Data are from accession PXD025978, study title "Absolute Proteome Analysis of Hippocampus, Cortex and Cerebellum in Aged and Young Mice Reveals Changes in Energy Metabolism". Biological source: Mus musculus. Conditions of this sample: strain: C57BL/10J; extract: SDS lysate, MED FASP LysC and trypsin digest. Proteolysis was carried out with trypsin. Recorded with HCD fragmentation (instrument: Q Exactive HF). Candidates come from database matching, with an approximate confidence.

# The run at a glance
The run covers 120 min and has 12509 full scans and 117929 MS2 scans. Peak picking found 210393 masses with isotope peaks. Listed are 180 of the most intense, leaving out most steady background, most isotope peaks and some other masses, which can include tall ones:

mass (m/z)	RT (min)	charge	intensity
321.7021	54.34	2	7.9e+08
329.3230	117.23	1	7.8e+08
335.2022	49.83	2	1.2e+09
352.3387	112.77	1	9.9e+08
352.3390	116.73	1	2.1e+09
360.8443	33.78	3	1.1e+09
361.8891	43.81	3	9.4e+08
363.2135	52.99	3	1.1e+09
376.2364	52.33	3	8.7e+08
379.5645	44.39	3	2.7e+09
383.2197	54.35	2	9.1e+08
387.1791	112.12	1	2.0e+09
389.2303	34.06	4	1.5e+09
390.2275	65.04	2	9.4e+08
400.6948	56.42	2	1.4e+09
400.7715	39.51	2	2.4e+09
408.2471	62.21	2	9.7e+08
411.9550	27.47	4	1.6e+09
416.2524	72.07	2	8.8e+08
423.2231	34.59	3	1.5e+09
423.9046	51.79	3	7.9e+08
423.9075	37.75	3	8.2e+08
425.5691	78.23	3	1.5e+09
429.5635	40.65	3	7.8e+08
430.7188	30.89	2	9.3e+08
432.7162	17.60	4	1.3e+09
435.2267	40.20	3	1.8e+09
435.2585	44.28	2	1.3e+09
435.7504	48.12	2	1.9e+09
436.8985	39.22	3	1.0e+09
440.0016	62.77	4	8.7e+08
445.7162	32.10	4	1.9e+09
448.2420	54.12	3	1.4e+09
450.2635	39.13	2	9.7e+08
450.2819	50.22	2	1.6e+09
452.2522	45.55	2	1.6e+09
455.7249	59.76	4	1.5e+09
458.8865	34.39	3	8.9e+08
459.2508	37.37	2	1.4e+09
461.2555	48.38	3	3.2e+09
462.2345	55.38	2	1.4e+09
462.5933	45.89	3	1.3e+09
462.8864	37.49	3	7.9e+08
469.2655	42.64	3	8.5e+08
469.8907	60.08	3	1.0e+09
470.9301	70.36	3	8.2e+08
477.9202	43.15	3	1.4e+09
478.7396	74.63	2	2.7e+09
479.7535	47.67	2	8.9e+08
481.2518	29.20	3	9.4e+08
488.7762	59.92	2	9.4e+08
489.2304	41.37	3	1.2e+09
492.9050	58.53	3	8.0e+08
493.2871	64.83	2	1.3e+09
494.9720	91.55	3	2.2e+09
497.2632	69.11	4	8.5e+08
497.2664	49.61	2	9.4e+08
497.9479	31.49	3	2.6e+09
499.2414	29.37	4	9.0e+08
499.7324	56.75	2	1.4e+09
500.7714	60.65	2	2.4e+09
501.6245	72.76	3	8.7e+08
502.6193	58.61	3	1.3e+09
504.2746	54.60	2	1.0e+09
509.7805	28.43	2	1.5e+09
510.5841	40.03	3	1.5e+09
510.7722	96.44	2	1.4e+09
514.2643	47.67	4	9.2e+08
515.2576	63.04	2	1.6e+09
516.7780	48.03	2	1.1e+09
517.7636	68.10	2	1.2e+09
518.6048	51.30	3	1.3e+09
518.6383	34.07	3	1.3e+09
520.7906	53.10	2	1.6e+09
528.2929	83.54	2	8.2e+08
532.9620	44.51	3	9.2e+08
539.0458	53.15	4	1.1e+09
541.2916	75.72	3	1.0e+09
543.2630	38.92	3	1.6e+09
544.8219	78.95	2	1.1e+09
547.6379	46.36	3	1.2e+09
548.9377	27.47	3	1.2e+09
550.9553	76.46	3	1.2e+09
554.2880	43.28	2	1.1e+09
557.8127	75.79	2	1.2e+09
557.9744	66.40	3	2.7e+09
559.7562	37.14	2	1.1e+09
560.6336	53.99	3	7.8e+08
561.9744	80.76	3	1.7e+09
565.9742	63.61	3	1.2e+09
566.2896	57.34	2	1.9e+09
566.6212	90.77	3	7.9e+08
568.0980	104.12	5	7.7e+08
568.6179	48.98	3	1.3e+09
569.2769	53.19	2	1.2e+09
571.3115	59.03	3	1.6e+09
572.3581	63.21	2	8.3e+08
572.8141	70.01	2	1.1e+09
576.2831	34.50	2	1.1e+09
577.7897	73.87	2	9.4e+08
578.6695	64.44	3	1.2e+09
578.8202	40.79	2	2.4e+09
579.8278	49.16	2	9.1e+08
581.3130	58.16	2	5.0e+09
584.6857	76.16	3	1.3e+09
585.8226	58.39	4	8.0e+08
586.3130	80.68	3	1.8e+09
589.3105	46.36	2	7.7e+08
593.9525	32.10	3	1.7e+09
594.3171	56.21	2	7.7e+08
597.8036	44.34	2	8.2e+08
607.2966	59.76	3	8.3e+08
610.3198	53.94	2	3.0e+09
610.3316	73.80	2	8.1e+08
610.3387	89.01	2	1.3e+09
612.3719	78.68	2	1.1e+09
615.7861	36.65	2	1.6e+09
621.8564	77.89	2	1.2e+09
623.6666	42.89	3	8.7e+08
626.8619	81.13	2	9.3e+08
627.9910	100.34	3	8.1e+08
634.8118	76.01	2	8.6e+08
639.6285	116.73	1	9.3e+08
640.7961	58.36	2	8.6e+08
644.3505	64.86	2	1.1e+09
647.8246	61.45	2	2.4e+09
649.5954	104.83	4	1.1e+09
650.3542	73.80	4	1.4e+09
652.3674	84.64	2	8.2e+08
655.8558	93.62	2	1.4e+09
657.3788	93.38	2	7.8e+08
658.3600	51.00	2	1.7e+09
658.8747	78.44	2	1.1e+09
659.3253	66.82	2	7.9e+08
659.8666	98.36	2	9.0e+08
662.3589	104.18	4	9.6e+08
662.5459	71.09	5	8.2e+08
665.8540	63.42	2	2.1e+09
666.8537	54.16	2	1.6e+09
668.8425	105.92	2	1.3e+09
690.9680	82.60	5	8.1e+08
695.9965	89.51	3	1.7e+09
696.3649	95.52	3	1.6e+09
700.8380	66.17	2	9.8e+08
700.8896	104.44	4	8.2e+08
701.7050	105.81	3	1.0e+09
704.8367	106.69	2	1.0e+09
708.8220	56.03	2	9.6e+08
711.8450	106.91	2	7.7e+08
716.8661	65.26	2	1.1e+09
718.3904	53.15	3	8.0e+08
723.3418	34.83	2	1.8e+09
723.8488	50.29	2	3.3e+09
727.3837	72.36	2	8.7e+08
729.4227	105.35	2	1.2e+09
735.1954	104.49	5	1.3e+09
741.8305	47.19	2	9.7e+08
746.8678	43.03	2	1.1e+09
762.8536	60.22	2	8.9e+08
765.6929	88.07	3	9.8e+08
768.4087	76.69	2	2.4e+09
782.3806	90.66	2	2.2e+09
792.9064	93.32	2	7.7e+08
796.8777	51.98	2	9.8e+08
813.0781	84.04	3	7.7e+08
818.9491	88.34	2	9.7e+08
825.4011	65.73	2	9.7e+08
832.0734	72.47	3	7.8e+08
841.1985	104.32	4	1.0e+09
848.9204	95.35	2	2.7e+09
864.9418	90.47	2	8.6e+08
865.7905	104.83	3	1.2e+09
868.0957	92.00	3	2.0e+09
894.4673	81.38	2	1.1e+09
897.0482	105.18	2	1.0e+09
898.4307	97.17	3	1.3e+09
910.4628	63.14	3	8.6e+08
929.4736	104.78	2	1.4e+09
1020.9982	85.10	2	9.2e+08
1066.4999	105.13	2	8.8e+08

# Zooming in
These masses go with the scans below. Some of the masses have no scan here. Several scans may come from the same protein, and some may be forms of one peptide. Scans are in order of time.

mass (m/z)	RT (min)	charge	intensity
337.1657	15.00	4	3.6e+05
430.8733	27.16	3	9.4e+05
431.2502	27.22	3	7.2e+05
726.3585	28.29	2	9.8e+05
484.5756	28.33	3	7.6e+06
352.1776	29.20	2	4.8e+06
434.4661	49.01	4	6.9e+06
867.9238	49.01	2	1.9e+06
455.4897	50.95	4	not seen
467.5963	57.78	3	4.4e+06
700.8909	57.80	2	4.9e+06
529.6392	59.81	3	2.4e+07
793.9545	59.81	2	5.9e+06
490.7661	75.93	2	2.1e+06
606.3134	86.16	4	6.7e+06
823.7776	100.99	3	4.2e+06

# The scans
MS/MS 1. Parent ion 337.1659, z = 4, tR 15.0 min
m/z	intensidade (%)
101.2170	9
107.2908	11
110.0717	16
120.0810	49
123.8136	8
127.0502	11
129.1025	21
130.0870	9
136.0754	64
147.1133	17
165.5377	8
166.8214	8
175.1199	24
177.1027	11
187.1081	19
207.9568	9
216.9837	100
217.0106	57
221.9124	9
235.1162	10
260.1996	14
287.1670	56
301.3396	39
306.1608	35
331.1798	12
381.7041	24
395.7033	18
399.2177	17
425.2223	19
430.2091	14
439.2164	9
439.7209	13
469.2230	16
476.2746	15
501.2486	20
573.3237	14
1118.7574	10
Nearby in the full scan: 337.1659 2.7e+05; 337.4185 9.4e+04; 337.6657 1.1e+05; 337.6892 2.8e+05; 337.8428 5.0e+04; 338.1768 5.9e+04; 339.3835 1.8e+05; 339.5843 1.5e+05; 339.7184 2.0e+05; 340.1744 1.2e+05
Ions assigned: y1 = 175.1199; y2 = 306.1608; y3 = 469.2230; y3^2+ = 235.1162; b5^2+ = 331.1798; b6^2+ = 395.7033; b7^2+ = 439.2164; b7-H2O^2+ = 430.2091; F immonium = 120.0810; Y immonium = 136.0754
What it could be:
- FRSRNESYMR (confident, 99%)
Source protein: Disks large-associated protein 1 (Dlgap1, Q9D415)

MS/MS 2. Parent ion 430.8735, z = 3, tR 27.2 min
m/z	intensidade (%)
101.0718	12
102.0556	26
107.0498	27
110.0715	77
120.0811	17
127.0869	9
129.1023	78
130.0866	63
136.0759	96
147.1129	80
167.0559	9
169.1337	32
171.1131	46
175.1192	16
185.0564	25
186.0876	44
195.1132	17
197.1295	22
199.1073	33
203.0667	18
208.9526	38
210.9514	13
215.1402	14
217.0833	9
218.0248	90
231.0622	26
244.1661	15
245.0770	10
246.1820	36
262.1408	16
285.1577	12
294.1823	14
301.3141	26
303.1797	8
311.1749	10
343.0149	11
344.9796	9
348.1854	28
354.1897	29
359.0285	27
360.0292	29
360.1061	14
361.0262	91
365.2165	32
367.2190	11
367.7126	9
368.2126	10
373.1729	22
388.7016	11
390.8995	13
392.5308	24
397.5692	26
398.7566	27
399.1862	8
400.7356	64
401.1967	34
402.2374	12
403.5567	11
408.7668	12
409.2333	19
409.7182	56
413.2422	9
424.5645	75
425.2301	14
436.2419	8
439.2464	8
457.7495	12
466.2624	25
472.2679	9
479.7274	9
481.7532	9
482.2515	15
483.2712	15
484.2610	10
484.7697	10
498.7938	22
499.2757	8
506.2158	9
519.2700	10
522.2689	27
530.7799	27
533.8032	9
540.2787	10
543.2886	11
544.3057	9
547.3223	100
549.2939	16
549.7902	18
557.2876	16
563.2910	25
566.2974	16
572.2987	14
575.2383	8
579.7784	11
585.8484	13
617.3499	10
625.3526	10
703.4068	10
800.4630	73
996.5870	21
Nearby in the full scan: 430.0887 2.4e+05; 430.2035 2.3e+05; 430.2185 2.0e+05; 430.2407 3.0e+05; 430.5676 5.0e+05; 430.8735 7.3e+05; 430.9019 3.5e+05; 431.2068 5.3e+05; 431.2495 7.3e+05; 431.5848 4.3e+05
Ions assigned: y1 = 175.1192; y6^2+ = 409.7182; y7^2+ = 466.2624; y7^3+ = 311.1749; y8^2+ = 530.7799; y8^3+ = 354.1897; y9^3+ = 392.5308; b2 = 231.0622; b3 = 360.1061; y7-NH3^2+ = 457.7495; y8-NH3^2+ = 522.2689; y9-NH3^2+ = 579.7784; a2 = 203.0667; E immonium = 102.0556
What it could be:
- DDEIPCRRMR (fairly confident, 90%)
Source protein: Disks large-associated protein 1 (Dlgap1, Q9D415)

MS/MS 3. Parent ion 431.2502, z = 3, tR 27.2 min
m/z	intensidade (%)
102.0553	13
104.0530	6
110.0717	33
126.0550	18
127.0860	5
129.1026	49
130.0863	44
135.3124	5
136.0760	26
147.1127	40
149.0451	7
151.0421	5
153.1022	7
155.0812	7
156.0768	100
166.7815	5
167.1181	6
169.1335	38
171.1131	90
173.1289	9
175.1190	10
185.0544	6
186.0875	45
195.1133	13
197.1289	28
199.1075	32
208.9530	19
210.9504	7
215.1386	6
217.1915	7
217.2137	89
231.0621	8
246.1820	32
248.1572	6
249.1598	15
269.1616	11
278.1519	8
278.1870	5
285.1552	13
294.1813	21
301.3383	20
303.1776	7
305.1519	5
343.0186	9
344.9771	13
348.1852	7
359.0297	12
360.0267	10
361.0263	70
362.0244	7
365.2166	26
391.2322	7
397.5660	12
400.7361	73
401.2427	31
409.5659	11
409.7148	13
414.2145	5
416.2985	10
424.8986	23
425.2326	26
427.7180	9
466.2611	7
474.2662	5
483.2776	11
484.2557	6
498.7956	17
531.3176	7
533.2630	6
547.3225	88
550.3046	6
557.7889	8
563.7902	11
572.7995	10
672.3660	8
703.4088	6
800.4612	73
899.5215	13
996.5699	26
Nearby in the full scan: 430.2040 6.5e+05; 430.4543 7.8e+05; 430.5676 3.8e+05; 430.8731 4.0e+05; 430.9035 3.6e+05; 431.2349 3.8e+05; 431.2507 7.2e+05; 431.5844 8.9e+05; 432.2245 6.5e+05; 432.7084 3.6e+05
Ions assigned: y1 = 147.1127; y2 = 248.1572; y6 = 703.4088; y7 = 800.4612; y7^2+ = 400.7361; y8 = 899.5215; y9 = 996.5699; y9^2+ = 498.7956; y10^2+ = 547.3225; y10^3+ = 365.2166; y11^3+ = 397.5660; b2 = 199.1075; y1-H2O = 129.1026; y1-NH3 = 130.0863; b3-H2O = 278.1519; b5-H2O = 474.2662; a2 = 171.1131; int. PPV = 294.1813; int. PPPV = 391.2322
What it could be:
- TPPPVPPRTTTK (confident, 99%)
Source protein: Disks large-associated protein 1 (Dlgap1, Q9D415)

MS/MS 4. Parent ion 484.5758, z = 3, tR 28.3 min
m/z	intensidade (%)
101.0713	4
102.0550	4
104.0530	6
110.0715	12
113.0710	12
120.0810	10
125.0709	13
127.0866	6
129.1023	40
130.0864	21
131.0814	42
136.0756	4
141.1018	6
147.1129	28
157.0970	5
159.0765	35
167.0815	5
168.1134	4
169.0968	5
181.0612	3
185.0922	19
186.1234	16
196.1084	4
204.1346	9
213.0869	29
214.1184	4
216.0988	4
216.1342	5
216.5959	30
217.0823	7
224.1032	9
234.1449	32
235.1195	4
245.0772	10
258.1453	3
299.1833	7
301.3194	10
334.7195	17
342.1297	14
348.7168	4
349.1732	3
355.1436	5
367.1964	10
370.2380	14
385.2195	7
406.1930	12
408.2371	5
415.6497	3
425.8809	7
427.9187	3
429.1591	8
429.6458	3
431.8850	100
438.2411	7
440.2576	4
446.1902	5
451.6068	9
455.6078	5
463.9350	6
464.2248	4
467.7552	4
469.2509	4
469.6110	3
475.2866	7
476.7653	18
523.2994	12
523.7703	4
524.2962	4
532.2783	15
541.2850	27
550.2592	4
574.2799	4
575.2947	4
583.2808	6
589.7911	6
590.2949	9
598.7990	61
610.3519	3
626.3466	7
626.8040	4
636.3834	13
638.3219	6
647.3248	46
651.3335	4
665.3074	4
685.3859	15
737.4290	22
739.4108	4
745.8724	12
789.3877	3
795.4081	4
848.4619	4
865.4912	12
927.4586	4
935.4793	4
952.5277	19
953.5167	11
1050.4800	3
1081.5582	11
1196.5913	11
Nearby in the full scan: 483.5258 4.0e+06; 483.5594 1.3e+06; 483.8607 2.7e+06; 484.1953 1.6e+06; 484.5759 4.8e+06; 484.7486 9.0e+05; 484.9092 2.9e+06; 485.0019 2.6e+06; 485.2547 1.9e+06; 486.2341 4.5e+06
Ions assigned: y1 = 147.1129; y2 = 204.1346; y3 = 367.1964; y4 = 523.2994; y5 = 636.3834; y6 = 737.4290; y7 = 865.4912; y8 = 952.5277; y8^2+ = 476.7653; y9 = 1081.5582; y9^2+ = 541.2850; y10 = 1196.5913; y10^2+ = 598.7990; y11^2+ = 647.3248; y11^3+ = 431.8850; b2 = 159.0765; y1-H2O = 129.1023; y1-NH3 = 130.0864; y2-H2O = 186.1234; y7-NH3 = 848.4619; y8-H2O^2+ = 467.7552; y9-H2O^2+ = 532.2783; y10-H2O^2+ = 589.7911; y11-H2O^2+ = 638.3219; a2 = 131.0814; int. PDE = 342.1297; int. SPDE = 429.1591; int. ESQT = 446.1902; Q immonium = 101.0713; E immonium = 102.0550; Y immonium = 136.0756; y10-H2O^2+ isotope = 590.2949
What it could be:
- ASPDESQTLRYGK (confident, 99%)
Source protein: Disks large-associated protein 1 (Dlgap1, Q9D415)

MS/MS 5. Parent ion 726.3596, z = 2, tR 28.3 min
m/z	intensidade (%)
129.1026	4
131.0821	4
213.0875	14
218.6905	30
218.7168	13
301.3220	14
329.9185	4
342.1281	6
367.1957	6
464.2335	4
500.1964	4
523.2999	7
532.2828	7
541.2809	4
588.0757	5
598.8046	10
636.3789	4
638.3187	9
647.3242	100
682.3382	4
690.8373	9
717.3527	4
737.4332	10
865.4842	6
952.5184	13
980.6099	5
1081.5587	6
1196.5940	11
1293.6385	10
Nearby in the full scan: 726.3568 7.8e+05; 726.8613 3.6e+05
The same neutral mass as scan 4, at another charge and at about the same time. The peaks in common include that scan's y5, y6, y7, y8, y9, y9^2+, y10 and y11^2+.
Ions assigned: y3 = 367.1957; y4 = 523.2999; y5 = 636.3789; y6 = 737.4332; y7 = 865.4842; y8 = 952.5184; y9 = 1081.5587; y9^2+ = 541.2809; y10 = 1196.5940; y11 = 1293.6385; y11^2+ = 647.3242; y12^2+ = 690.8373; b5 = 500.1964; y1-H2O = 129.1026; y9-H2O^2+ = 532.2828; y11-H2O^2+ = 638.3187; a2 = 131.0821; precursor-H2O^2+ = 717.3527; int. PD = 213.0875; int. PDE = 342.1281
What it could be:
- ASPDESQTLRYGK (confident, 99%)
Source protein: Disks large-associated protein 1 (Dlgap1, Q9D415)

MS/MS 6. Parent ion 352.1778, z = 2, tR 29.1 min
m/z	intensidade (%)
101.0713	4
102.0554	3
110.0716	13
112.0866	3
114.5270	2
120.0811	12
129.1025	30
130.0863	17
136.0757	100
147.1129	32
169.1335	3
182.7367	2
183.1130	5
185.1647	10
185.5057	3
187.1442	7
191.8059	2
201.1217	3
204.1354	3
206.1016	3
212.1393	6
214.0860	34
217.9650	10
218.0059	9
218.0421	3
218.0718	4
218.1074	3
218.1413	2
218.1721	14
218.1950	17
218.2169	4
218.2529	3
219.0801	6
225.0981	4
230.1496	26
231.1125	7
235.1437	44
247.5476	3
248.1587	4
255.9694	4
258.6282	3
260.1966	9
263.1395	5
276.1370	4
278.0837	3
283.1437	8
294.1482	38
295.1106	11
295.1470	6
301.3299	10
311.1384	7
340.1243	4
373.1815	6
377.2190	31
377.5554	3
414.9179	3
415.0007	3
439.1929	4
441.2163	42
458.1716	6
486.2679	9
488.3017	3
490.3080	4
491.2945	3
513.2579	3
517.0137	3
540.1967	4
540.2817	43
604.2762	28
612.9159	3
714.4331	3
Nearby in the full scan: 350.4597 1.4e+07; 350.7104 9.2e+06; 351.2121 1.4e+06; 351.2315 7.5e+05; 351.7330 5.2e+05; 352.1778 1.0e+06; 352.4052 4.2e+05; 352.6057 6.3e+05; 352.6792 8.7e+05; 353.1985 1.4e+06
Ions assigned: nothing assigned
What it could be: no confident match

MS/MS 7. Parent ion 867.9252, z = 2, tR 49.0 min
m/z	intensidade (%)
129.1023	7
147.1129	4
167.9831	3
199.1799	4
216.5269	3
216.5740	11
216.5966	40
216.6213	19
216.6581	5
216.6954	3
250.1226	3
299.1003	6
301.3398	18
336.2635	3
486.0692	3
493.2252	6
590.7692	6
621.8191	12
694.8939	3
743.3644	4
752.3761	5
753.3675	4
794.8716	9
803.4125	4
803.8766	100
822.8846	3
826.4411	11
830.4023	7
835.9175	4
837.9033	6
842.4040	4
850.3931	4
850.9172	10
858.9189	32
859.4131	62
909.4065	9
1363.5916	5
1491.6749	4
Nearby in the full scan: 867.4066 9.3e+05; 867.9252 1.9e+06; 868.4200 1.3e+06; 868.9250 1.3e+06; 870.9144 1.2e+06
Ions assigned: y1 = 147.1129; y2 = 250.1226; y4 = 493.2252; y7 = 909.4065; y9^2+ = 590.7692; b7 = 826.4411; b10^2+ = 621.8191; b12^2+ = 743.3644; b13^2+ = 794.8716; y1-H2O = 129.1023; y11-NH3 = 1363.5916; a2 = 199.1799; precursor-H2O^2+ = 858.9189; precursor-NH3^2+ = 859.4131
What it could be:
- LLQAERDRMEGWCK (fairly confident, 85%)
- something unlisted (doubtful, 15%)
Source protein: Disks large-associated protein 1 (Dlgap1, Q9D415)

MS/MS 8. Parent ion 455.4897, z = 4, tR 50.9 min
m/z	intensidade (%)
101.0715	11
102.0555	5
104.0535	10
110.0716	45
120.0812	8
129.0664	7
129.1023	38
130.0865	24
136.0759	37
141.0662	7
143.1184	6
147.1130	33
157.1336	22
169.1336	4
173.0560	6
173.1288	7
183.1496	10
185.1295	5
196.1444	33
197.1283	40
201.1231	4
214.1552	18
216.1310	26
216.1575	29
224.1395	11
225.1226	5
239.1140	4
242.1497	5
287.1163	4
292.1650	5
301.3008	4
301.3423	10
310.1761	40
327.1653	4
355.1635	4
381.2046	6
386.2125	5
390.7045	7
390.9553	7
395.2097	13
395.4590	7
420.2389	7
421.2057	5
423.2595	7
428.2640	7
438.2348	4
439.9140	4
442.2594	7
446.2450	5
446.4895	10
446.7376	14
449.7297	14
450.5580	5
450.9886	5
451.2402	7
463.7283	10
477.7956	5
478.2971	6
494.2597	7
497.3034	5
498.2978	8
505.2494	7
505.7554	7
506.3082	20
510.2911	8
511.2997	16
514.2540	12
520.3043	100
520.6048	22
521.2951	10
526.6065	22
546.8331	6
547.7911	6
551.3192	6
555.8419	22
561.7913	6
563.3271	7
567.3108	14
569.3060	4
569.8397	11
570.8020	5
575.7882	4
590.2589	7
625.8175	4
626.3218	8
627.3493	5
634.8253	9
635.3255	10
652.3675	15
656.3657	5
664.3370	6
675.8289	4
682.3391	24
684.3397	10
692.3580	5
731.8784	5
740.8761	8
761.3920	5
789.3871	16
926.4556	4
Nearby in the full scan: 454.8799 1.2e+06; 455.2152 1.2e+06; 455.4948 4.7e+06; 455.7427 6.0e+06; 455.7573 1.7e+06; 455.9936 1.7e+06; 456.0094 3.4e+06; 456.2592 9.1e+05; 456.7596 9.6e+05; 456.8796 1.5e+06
Ions assigned: y1 = 147.1130; y2 = 310.1761; y3 = 438.2348; y4 = 551.3192; y5 = 652.3675; y11^2+ = 684.3397; y12^2+ = 740.8761; y12^3+ = 494.2597; y13^3+ = 526.6065; y13^4+ = 395.2097; b2 = 242.1497; b11^2+ = 634.8253; y1-H2O = 129.1023; y1-NH3 = 130.0865; y2-H2O = 292.1650; y3-NH3 = 421.2057; y6-H2O^2+ = 386.2125; y11-NH3^2+ = 675.8289; y12-H2O^2+ = 731.8784; b2-H2O = 224.1395; b2-NH3 = 225.1226; b10-NH3^2+ = 575.7882; b11-H2O^2+ = 625.8175; a1 = 101.0715; a2 = 214.1552; precursor-H2O^4+ = 450.9886; precursor-NH3^4+ = 451.2402; int. PLSRD = 569.3060; int. PLSRDG = 626.3218; H immonium = 110.0716; Y immonium = 136.0759; y13^4+ isotope = 395.4590; b11^2+ isotope = 635.3255
What it could be:
- QLPLSRDGYHTLQYK (fairly confident, 90%)
Source protein: Disks large-associated protein 1 (Dlgap1, Q9D415)

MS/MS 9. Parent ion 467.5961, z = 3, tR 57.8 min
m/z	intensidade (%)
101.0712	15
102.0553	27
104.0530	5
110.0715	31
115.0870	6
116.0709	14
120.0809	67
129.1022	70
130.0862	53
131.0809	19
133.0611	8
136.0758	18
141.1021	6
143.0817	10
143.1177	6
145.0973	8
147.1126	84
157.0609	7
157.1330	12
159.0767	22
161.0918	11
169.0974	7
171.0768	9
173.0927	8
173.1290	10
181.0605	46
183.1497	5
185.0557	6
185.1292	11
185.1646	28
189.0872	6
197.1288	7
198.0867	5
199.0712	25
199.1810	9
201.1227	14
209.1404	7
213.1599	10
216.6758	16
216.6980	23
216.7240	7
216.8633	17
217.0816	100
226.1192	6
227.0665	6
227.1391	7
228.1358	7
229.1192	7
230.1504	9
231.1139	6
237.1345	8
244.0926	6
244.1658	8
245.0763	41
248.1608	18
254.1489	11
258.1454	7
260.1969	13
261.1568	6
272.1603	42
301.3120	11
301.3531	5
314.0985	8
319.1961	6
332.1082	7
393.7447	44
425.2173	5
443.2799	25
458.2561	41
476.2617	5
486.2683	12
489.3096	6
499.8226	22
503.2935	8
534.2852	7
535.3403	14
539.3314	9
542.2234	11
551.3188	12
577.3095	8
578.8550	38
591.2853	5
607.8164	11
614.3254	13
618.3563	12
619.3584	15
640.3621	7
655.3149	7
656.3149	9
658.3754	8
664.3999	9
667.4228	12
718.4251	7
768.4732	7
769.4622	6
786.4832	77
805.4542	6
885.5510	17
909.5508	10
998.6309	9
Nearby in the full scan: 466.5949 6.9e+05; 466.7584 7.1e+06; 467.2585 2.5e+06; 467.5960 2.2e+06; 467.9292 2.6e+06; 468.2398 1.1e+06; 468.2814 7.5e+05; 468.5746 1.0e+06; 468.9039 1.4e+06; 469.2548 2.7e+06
Ions assigned: y1 = 147.1126; y2 = 248.1608; y3 = 319.1961; y7 = 786.4832; y7^2+ = 393.7447; y8 = 885.5510; y8^2+ = 443.2799; y9 = 998.6309; y9^2+ = 499.8226; y10^2+ = 535.3403; y11^2+ = 578.8550; b2 = 245.0763; b3 = 332.1082; b11^2+ = 577.3095; y1-H2O = 129.1022; y1-NH3 = 130.0862; y2-H2O = 230.1504; y2-NH3^2+ = 116.0709; y7-H2O = 768.4732; y7-NH3 = 769.4622; b2-H2O = 227.0665; b3-H2O = 314.0985; a2 = 217.0816; int. SAL-H2O = 254.1489; int. SAL = 272.1603; int. PRTLA = 539.3314; E immonium = 102.0553
What it could be:
- DESALVPRTLATK (confident, 99%)
Source protein: Disks large-associated protein 1 (Dlgap1, Q9D415)

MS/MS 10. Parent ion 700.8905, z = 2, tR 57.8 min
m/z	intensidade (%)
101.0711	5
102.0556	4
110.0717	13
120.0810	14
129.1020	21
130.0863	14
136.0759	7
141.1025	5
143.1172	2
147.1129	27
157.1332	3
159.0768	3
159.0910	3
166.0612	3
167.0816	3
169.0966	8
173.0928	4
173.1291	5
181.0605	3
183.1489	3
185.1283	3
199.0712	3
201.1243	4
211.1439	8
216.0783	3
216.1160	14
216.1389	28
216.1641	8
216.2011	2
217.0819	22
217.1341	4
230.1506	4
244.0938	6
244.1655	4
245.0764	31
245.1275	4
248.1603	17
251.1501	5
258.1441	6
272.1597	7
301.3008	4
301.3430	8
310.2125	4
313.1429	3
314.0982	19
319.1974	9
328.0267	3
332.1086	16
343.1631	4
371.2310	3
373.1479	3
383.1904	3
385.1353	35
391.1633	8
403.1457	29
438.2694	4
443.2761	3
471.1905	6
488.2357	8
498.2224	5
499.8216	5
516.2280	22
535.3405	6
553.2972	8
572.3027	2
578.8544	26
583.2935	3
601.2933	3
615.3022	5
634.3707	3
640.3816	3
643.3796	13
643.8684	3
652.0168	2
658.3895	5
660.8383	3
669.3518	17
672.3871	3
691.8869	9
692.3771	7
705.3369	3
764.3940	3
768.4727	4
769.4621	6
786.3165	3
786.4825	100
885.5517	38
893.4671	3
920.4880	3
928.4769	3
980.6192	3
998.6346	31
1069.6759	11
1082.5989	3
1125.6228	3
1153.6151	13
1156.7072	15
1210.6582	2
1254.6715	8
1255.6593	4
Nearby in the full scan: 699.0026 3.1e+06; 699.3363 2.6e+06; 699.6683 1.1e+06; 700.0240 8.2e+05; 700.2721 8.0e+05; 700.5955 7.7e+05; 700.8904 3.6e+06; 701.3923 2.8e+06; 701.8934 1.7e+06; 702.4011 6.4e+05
The same neutral mass as scan 9, at another charge and at about the same time. Shared peaks include scan 9's y3, y7, y8, y8^2+, y9, y9^2+, y10^2+ and y11^2+.
Ions assigned: y1 = 147.1129; y2 = 248.1603; y3 = 319.1974; y7 = 786.4825; y8 = 885.5517; y8^2+ = 443.2761; y9 = 998.6346; y9^2+ = 499.8216; y10 = 1069.6759; y10^2+ = 535.3405; y11 = 1156.7072; y11^2+ = 578.8544; y12^2+ = 643.3796; b2 = 245.0764; b3 = 332.1086; b4 = 403.1457; b5 = 516.2280; b6 = 615.3022; b11 = 1153.6151; b12 = 1254.6715; y1-H2O = 129.1020; y1-NH3 = 130.0863; y2-H2O = 230.1506; y7-H2O = 768.4727; y7-NH3 = 769.4621; y9-H2O = 980.6192; y12-H2O^2+ = 634.3707; b3-H2O = 314.0982; b4-H2O = 385.1353; b5-H2O = 498.2224; a2 = 217.0819; a5 = 488.2357; a11 = 1125.6228; precursor-H2O^2+ = 691.8869; precursor-NH3^2+ = 692.3771; int. AL-CO = 157.1332; int. SA = 159.0768; int. AT = 173.0928; int. AL = 185.1283; int. SAL = 272.1597; int. LVP = 310.2125; int. SALV = 371.2310; int. PRTLAT = 640.3816; E immonium = 102.0556
What it could be:
- DESALVPRTLATK (confident, 99%)
Source protein: Disks large-associated protein 1 (Dlgap1, Q9D415)

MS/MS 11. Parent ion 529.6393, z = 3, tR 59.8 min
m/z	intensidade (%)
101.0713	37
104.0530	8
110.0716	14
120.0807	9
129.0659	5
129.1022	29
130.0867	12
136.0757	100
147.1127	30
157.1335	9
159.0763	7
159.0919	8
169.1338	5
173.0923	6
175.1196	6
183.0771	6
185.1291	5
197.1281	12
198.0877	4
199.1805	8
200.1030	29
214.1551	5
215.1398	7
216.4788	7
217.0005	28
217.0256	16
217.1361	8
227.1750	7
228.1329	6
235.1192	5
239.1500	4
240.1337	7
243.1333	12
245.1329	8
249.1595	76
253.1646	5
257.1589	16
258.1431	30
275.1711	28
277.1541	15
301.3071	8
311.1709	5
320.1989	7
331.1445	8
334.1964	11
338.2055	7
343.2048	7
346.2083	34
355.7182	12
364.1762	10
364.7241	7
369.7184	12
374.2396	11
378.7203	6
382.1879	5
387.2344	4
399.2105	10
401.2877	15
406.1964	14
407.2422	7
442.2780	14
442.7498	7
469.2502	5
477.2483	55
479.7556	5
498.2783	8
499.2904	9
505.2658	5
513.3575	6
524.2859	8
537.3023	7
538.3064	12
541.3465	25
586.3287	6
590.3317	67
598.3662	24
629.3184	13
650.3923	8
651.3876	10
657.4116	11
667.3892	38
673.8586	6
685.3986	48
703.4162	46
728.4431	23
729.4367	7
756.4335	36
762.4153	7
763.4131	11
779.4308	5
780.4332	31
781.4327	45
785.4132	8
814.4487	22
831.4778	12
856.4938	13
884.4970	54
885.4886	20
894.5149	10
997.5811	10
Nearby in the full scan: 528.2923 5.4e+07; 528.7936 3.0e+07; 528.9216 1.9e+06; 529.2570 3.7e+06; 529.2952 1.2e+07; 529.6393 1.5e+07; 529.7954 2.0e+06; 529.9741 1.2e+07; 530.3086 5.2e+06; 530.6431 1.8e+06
Ions assigned: y1 = 147.1127; y2 = 275.1711; y3 = 346.2083; y4 = 477.2483; y5 = 590.3317; y6 = 703.4162; y7 = 831.4778; b4 = 442.2780; b5 = 541.3465; b6 = 598.3662; b7 = 685.3986; b7^2+ = 343.2048; b8 = 756.4335; b8^2+ = 378.7203; b9 = 884.4970; b9^2+ = 442.7498; b10 = 997.5811; b10^2+ = 499.2904; y1-H2O = 129.1022; y1-NH3 = 130.0867; y2-H2O = 257.1589; y2-NH3 = 258.1431; y7-NH3 = 814.4487; y8-NH3 = 885.4886; b2-NH3 = 253.1646; b7-H2O = 667.3892; b7-H2O^2+ = 334.1964; b8-H2O^2+ = 369.7184; a8 = 728.4431; a9 = 856.4938; int. SA = 159.0763; int. TA = 173.0923; int. LL-CO = 199.1805; int. AQ = 200.1030; int. LM-CO = 217.1361; int. LL = 227.1750; int. AVG = 228.1329; int. LM = 245.1329; int. MAQ = 331.1445; Q immonium = 101.0713; M immonium = 104.0530
What it could be:
- IRTAVGSAQLLMAQK (confident, 99%)
Source protein: Disks large-associated protein 1 (Dlgap1, Q9D415)
Probable second peptide in the scan: YIEIYVQK, charge 2, m/z 528.29; its peaks: b2 = 277.1541; y3 = 374.2396; b3 = 406.1964; y4 = 537.3023; y6 = 779.4308

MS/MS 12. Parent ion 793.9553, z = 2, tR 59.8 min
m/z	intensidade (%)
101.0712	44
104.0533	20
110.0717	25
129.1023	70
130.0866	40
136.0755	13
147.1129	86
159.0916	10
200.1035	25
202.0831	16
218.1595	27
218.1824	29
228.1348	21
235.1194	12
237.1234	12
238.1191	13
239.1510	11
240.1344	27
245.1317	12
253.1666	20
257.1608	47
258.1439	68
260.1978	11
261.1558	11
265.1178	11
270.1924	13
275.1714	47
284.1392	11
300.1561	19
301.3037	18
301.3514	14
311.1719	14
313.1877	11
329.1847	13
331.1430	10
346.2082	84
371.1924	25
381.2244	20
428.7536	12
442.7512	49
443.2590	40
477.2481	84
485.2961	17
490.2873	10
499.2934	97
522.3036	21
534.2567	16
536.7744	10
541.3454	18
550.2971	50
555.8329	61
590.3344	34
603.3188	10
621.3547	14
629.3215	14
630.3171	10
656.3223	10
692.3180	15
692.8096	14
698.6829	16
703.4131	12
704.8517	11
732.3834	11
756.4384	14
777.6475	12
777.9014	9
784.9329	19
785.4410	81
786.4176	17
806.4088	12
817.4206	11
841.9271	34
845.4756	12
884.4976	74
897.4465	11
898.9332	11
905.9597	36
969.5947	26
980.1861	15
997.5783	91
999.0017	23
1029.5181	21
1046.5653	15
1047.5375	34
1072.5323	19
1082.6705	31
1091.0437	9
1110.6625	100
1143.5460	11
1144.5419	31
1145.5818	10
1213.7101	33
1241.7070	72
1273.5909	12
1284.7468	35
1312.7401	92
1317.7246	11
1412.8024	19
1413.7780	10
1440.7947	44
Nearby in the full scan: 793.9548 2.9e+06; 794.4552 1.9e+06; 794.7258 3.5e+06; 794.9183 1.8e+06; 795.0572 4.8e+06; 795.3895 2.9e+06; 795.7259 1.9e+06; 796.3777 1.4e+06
Same neutral mass as scan 11, in a different charge state and at about the same time. Recurring here: scan 11's b10, b10^2+, y1, y2, y3, y4, y5 and y6.
Ions assigned: y1 = 147.1129; y2 = 275.1714; y3 = 346.2082; y4 = 477.2481; y5 = 590.3344; y6 = 703.4131; y10 = 1046.5653; y13 = 1317.7246; b2 = 270.1924; b5 = 541.3454; b8 = 756.4384; b9 = 884.4976; b9^2+ = 442.7512; b10 = 997.5783; b10^2+ = 499.2934; b11 = 1110.6625; b11^2+ = 555.8329; b12 = 1241.7070; b12^2+ = 621.3547; b13 = 1312.7401; b14 = 1440.7947; y1-H2O = 129.1023; y1-NH3 = 130.0866; y2-H2O = 257.1608; y2-NH3 = 258.1439; y3-NH3 = 329.1847; b2-NH3 = 253.1666; b10-H2O^2+ = 490.2873; a11 = 1082.6705; a12 = 1213.7101; a13 = 1284.7468; a14 = 1412.8024; precursor-NH3^2+ = 785.4410; int. AQ = 200.1035; int. AVG = 228.1348; int. LM = 245.1317; int. AQL = 313.1877; int. MAQ = 331.1430; Q immonium = 101.0712; M immonium = 104.0533
What it could be:
- IRTAVGSAQLLMAQK (confident, 99%)
Source protein: Disks large-associated protein 1 (Dlgap1, Q9D415)

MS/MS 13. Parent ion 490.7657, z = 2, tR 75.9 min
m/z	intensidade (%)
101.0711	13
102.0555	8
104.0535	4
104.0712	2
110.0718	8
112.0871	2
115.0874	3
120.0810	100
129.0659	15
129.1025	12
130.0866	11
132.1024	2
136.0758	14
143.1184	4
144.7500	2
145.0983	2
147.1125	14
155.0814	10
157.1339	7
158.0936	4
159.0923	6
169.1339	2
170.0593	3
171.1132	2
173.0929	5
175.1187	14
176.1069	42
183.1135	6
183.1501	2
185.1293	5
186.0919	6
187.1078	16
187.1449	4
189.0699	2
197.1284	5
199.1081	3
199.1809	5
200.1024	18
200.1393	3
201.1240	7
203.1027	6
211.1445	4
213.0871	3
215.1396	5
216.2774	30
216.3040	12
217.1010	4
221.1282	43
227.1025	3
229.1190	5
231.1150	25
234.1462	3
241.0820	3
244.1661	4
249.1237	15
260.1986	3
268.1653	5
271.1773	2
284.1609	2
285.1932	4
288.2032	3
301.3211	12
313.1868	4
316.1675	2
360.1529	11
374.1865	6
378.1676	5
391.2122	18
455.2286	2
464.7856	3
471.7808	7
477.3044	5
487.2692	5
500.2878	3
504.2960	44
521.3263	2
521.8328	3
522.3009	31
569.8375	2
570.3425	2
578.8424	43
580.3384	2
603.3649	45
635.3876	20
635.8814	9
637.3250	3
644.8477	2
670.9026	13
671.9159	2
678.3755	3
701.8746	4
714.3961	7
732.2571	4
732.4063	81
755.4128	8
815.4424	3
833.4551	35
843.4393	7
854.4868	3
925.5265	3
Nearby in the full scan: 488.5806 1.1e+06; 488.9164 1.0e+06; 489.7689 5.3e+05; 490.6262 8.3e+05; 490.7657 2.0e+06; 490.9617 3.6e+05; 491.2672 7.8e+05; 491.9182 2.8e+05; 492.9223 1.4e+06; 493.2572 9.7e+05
Ions assigned: y1 = 175.1187; y2 = 288.2032; y3 = 391.2122; y4 = 504.2960; y5 = 603.3649; y6 = 732.4063; y7 = 833.4551; b2 = 249.1237; b3 = 378.1676; y1-NH3 = 158.0936; y2-NH3 = 271.1773; y3-NH3 = 374.1865; y4-NH3 = 487.2692; y6-H2O = 714.3961; y7-H2O = 815.4424; b2-H2O = 231.1150; b3-H2O = 360.1529; a2 = 221.1282; int. EV-CO = 201.1240; int. LC = 217.1010; int. EV = 229.1190; int. VLC = 316.1675; E immonium = 102.0555; R-NH3 immonium = 112.0871; F immonium = 120.0810
What it could be:
- FTEVLCLR (confident, 99%)
Source protein: Annexin A3 (Anxa3, O35639)

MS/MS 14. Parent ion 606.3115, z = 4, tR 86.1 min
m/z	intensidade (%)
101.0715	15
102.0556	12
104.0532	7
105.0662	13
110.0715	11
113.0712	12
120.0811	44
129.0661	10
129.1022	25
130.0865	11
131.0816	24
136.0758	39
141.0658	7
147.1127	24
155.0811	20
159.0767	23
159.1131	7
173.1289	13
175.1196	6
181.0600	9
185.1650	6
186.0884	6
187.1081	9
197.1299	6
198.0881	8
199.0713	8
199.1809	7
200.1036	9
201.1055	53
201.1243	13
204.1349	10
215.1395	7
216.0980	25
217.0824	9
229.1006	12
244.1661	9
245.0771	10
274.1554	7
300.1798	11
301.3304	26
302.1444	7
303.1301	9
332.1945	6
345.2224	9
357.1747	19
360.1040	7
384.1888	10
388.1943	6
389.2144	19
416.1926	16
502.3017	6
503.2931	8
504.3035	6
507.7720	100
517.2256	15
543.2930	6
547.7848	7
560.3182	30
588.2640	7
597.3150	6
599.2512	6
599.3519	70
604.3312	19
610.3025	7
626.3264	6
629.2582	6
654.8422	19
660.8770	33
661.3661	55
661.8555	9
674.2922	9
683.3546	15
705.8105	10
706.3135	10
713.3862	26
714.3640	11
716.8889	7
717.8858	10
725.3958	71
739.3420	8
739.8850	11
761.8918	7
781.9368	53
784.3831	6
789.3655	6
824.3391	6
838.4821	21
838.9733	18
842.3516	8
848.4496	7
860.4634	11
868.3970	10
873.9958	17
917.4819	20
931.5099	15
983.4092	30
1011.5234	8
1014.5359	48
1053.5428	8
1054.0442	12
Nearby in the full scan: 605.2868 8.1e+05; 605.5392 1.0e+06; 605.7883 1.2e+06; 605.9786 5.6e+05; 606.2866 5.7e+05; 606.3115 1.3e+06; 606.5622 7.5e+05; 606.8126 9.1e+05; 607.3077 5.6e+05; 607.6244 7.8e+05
Ions assigned: y1 = 147.1127; y9^2+ = 547.7848; y10^2+ = 604.3312; y11^2+ = 660.8770; y12^2+ = 725.3958; y13^2+ = 781.9368; y14^2+ = 838.4821; y15^2+ = 873.9958; y16^2+ = 931.5099; y18^2+ = 1053.5428; b2 = 159.0767; b3 = 216.0980; y1-H2O = 129.1022; y1-NH3 = 130.0865; y12-NH3^2+ = 716.8889; b2-H2O = 141.0658; b3-H2O = 198.0881; b9-H2O = 842.3516; a2 = 131.0816; int. DED = 360.1040; Q immonium = 101.0715; E immonium = 102.0556; M immonium = 104.0532; y18^2+ isotope = 1054.0442
What it could be:
- GTGTDEDALIEILTTRSSRQMK (confident, 99%)
Source protein: Annexin A3 (Anxa3, O35639)

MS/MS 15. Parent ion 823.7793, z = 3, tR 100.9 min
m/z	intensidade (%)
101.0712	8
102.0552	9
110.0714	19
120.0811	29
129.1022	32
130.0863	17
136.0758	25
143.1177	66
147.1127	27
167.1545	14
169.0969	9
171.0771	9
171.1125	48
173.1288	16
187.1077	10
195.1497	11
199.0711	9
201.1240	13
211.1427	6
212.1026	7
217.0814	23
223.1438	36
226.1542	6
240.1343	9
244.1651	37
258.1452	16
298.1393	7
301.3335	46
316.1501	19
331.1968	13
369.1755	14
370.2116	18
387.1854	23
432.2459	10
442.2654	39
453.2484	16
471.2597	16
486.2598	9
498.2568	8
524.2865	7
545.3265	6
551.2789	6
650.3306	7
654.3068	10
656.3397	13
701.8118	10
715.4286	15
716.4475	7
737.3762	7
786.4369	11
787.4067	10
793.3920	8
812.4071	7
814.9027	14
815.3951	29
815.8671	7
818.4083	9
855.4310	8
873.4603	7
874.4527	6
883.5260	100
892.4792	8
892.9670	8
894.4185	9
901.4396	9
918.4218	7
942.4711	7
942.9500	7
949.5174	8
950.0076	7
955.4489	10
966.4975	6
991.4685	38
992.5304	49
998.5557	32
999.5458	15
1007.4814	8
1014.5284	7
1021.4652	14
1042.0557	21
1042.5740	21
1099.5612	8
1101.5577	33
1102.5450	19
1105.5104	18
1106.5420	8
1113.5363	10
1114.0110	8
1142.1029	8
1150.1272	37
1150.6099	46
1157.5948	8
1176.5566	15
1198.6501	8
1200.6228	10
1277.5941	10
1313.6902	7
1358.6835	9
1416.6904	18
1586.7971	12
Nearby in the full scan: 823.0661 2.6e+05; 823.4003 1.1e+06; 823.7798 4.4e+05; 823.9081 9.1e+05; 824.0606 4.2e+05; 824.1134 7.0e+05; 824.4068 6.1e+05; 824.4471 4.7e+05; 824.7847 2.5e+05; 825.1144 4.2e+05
Ions assigned: y1 = 147.1127; y2 = 244.1651; y3 = 331.1968; y4 = 432.2459; y5 = 545.3265; y7 = 715.4286; y9 = 883.5260; y9^2+ = 442.2654; y10 = 998.5557; y12 = 1198.6501; y13 = 1313.6902; y17^2+ = 892.4792; y19^2+ = 992.5304; y20^2+ = 1042.0557; y22^2+ = 1150.1272; b2 = 171.1125; b3 = 258.1452; b4 = 387.1854; b5 = 486.2598; b13 = 1358.6835; b15 = 1586.7971; y1-H2O = 129.1022; y1-NH3 = 130.0863; y2-H2O = 226.1542; b3-H2O = 240.1343; b4-H2O = 369.1755; a2 = 143.1177; int. VSE-H2O = 298.1393; int. VSE = 316.1501; E immonium = 102.0552
What it could be:
- AVSEVSINRSLDSLDPAGLLTSPK (confident, 99%)
Source protein: Disks large-associated protein 1 (Dlgap1, Q9D415)

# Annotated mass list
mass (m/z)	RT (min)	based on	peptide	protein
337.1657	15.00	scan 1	FRSRNESYMR	Dlgap1
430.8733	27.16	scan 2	DDEIPCRRMR	Dlgap1
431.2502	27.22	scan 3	TPPPVPPRTTTK	Dlgap1
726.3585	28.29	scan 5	ASPDESQTLRYGK	Dlgap1
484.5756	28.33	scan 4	ASPDESQTLRYGK	Dlgap1
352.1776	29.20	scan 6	not assigned	-
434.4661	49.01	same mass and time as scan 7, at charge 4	LLQAERDRMEGWCK	Dlgap1
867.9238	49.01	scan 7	LLQAERDRMEGWCK	Dlgap1
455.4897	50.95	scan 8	QLPLSRDGYHTLQYK	Dlgap1
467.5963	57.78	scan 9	DESALVPRTLATK	Dlgap1
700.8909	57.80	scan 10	DESALVPRTLATK	Dlgap1
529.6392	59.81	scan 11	IRTAVGSAQLLMAQK	Dlgap1
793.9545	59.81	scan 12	IRTAVGSAQLLMAQK	Dlgap1
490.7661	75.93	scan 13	FTEVLCLR	Anxa3
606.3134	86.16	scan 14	GTGTDEDALIEILTTRSSRQMK	Anxa3
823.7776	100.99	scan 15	AVSEVSINRSLDSLDPAGLLTSPK	Dlgap1

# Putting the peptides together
- Scans 1, 2, 3, 4, 5, 7, 8, 9, 10, 11, 12 and 15: 9 peptides of Disks large-associated protein 1 (Dlgap1, Q9D415). These scans cover residues 83-95, 110-124, 168-180, 340-349, 416-449, 557-568, 814-827 and 846-860 of its 992 residues.
- Scans 13 and 14: 2 peptides of Annexin A3 (Anxa3, O35639). These scans cover residues 105-126 and 197-204 of its 323 residues.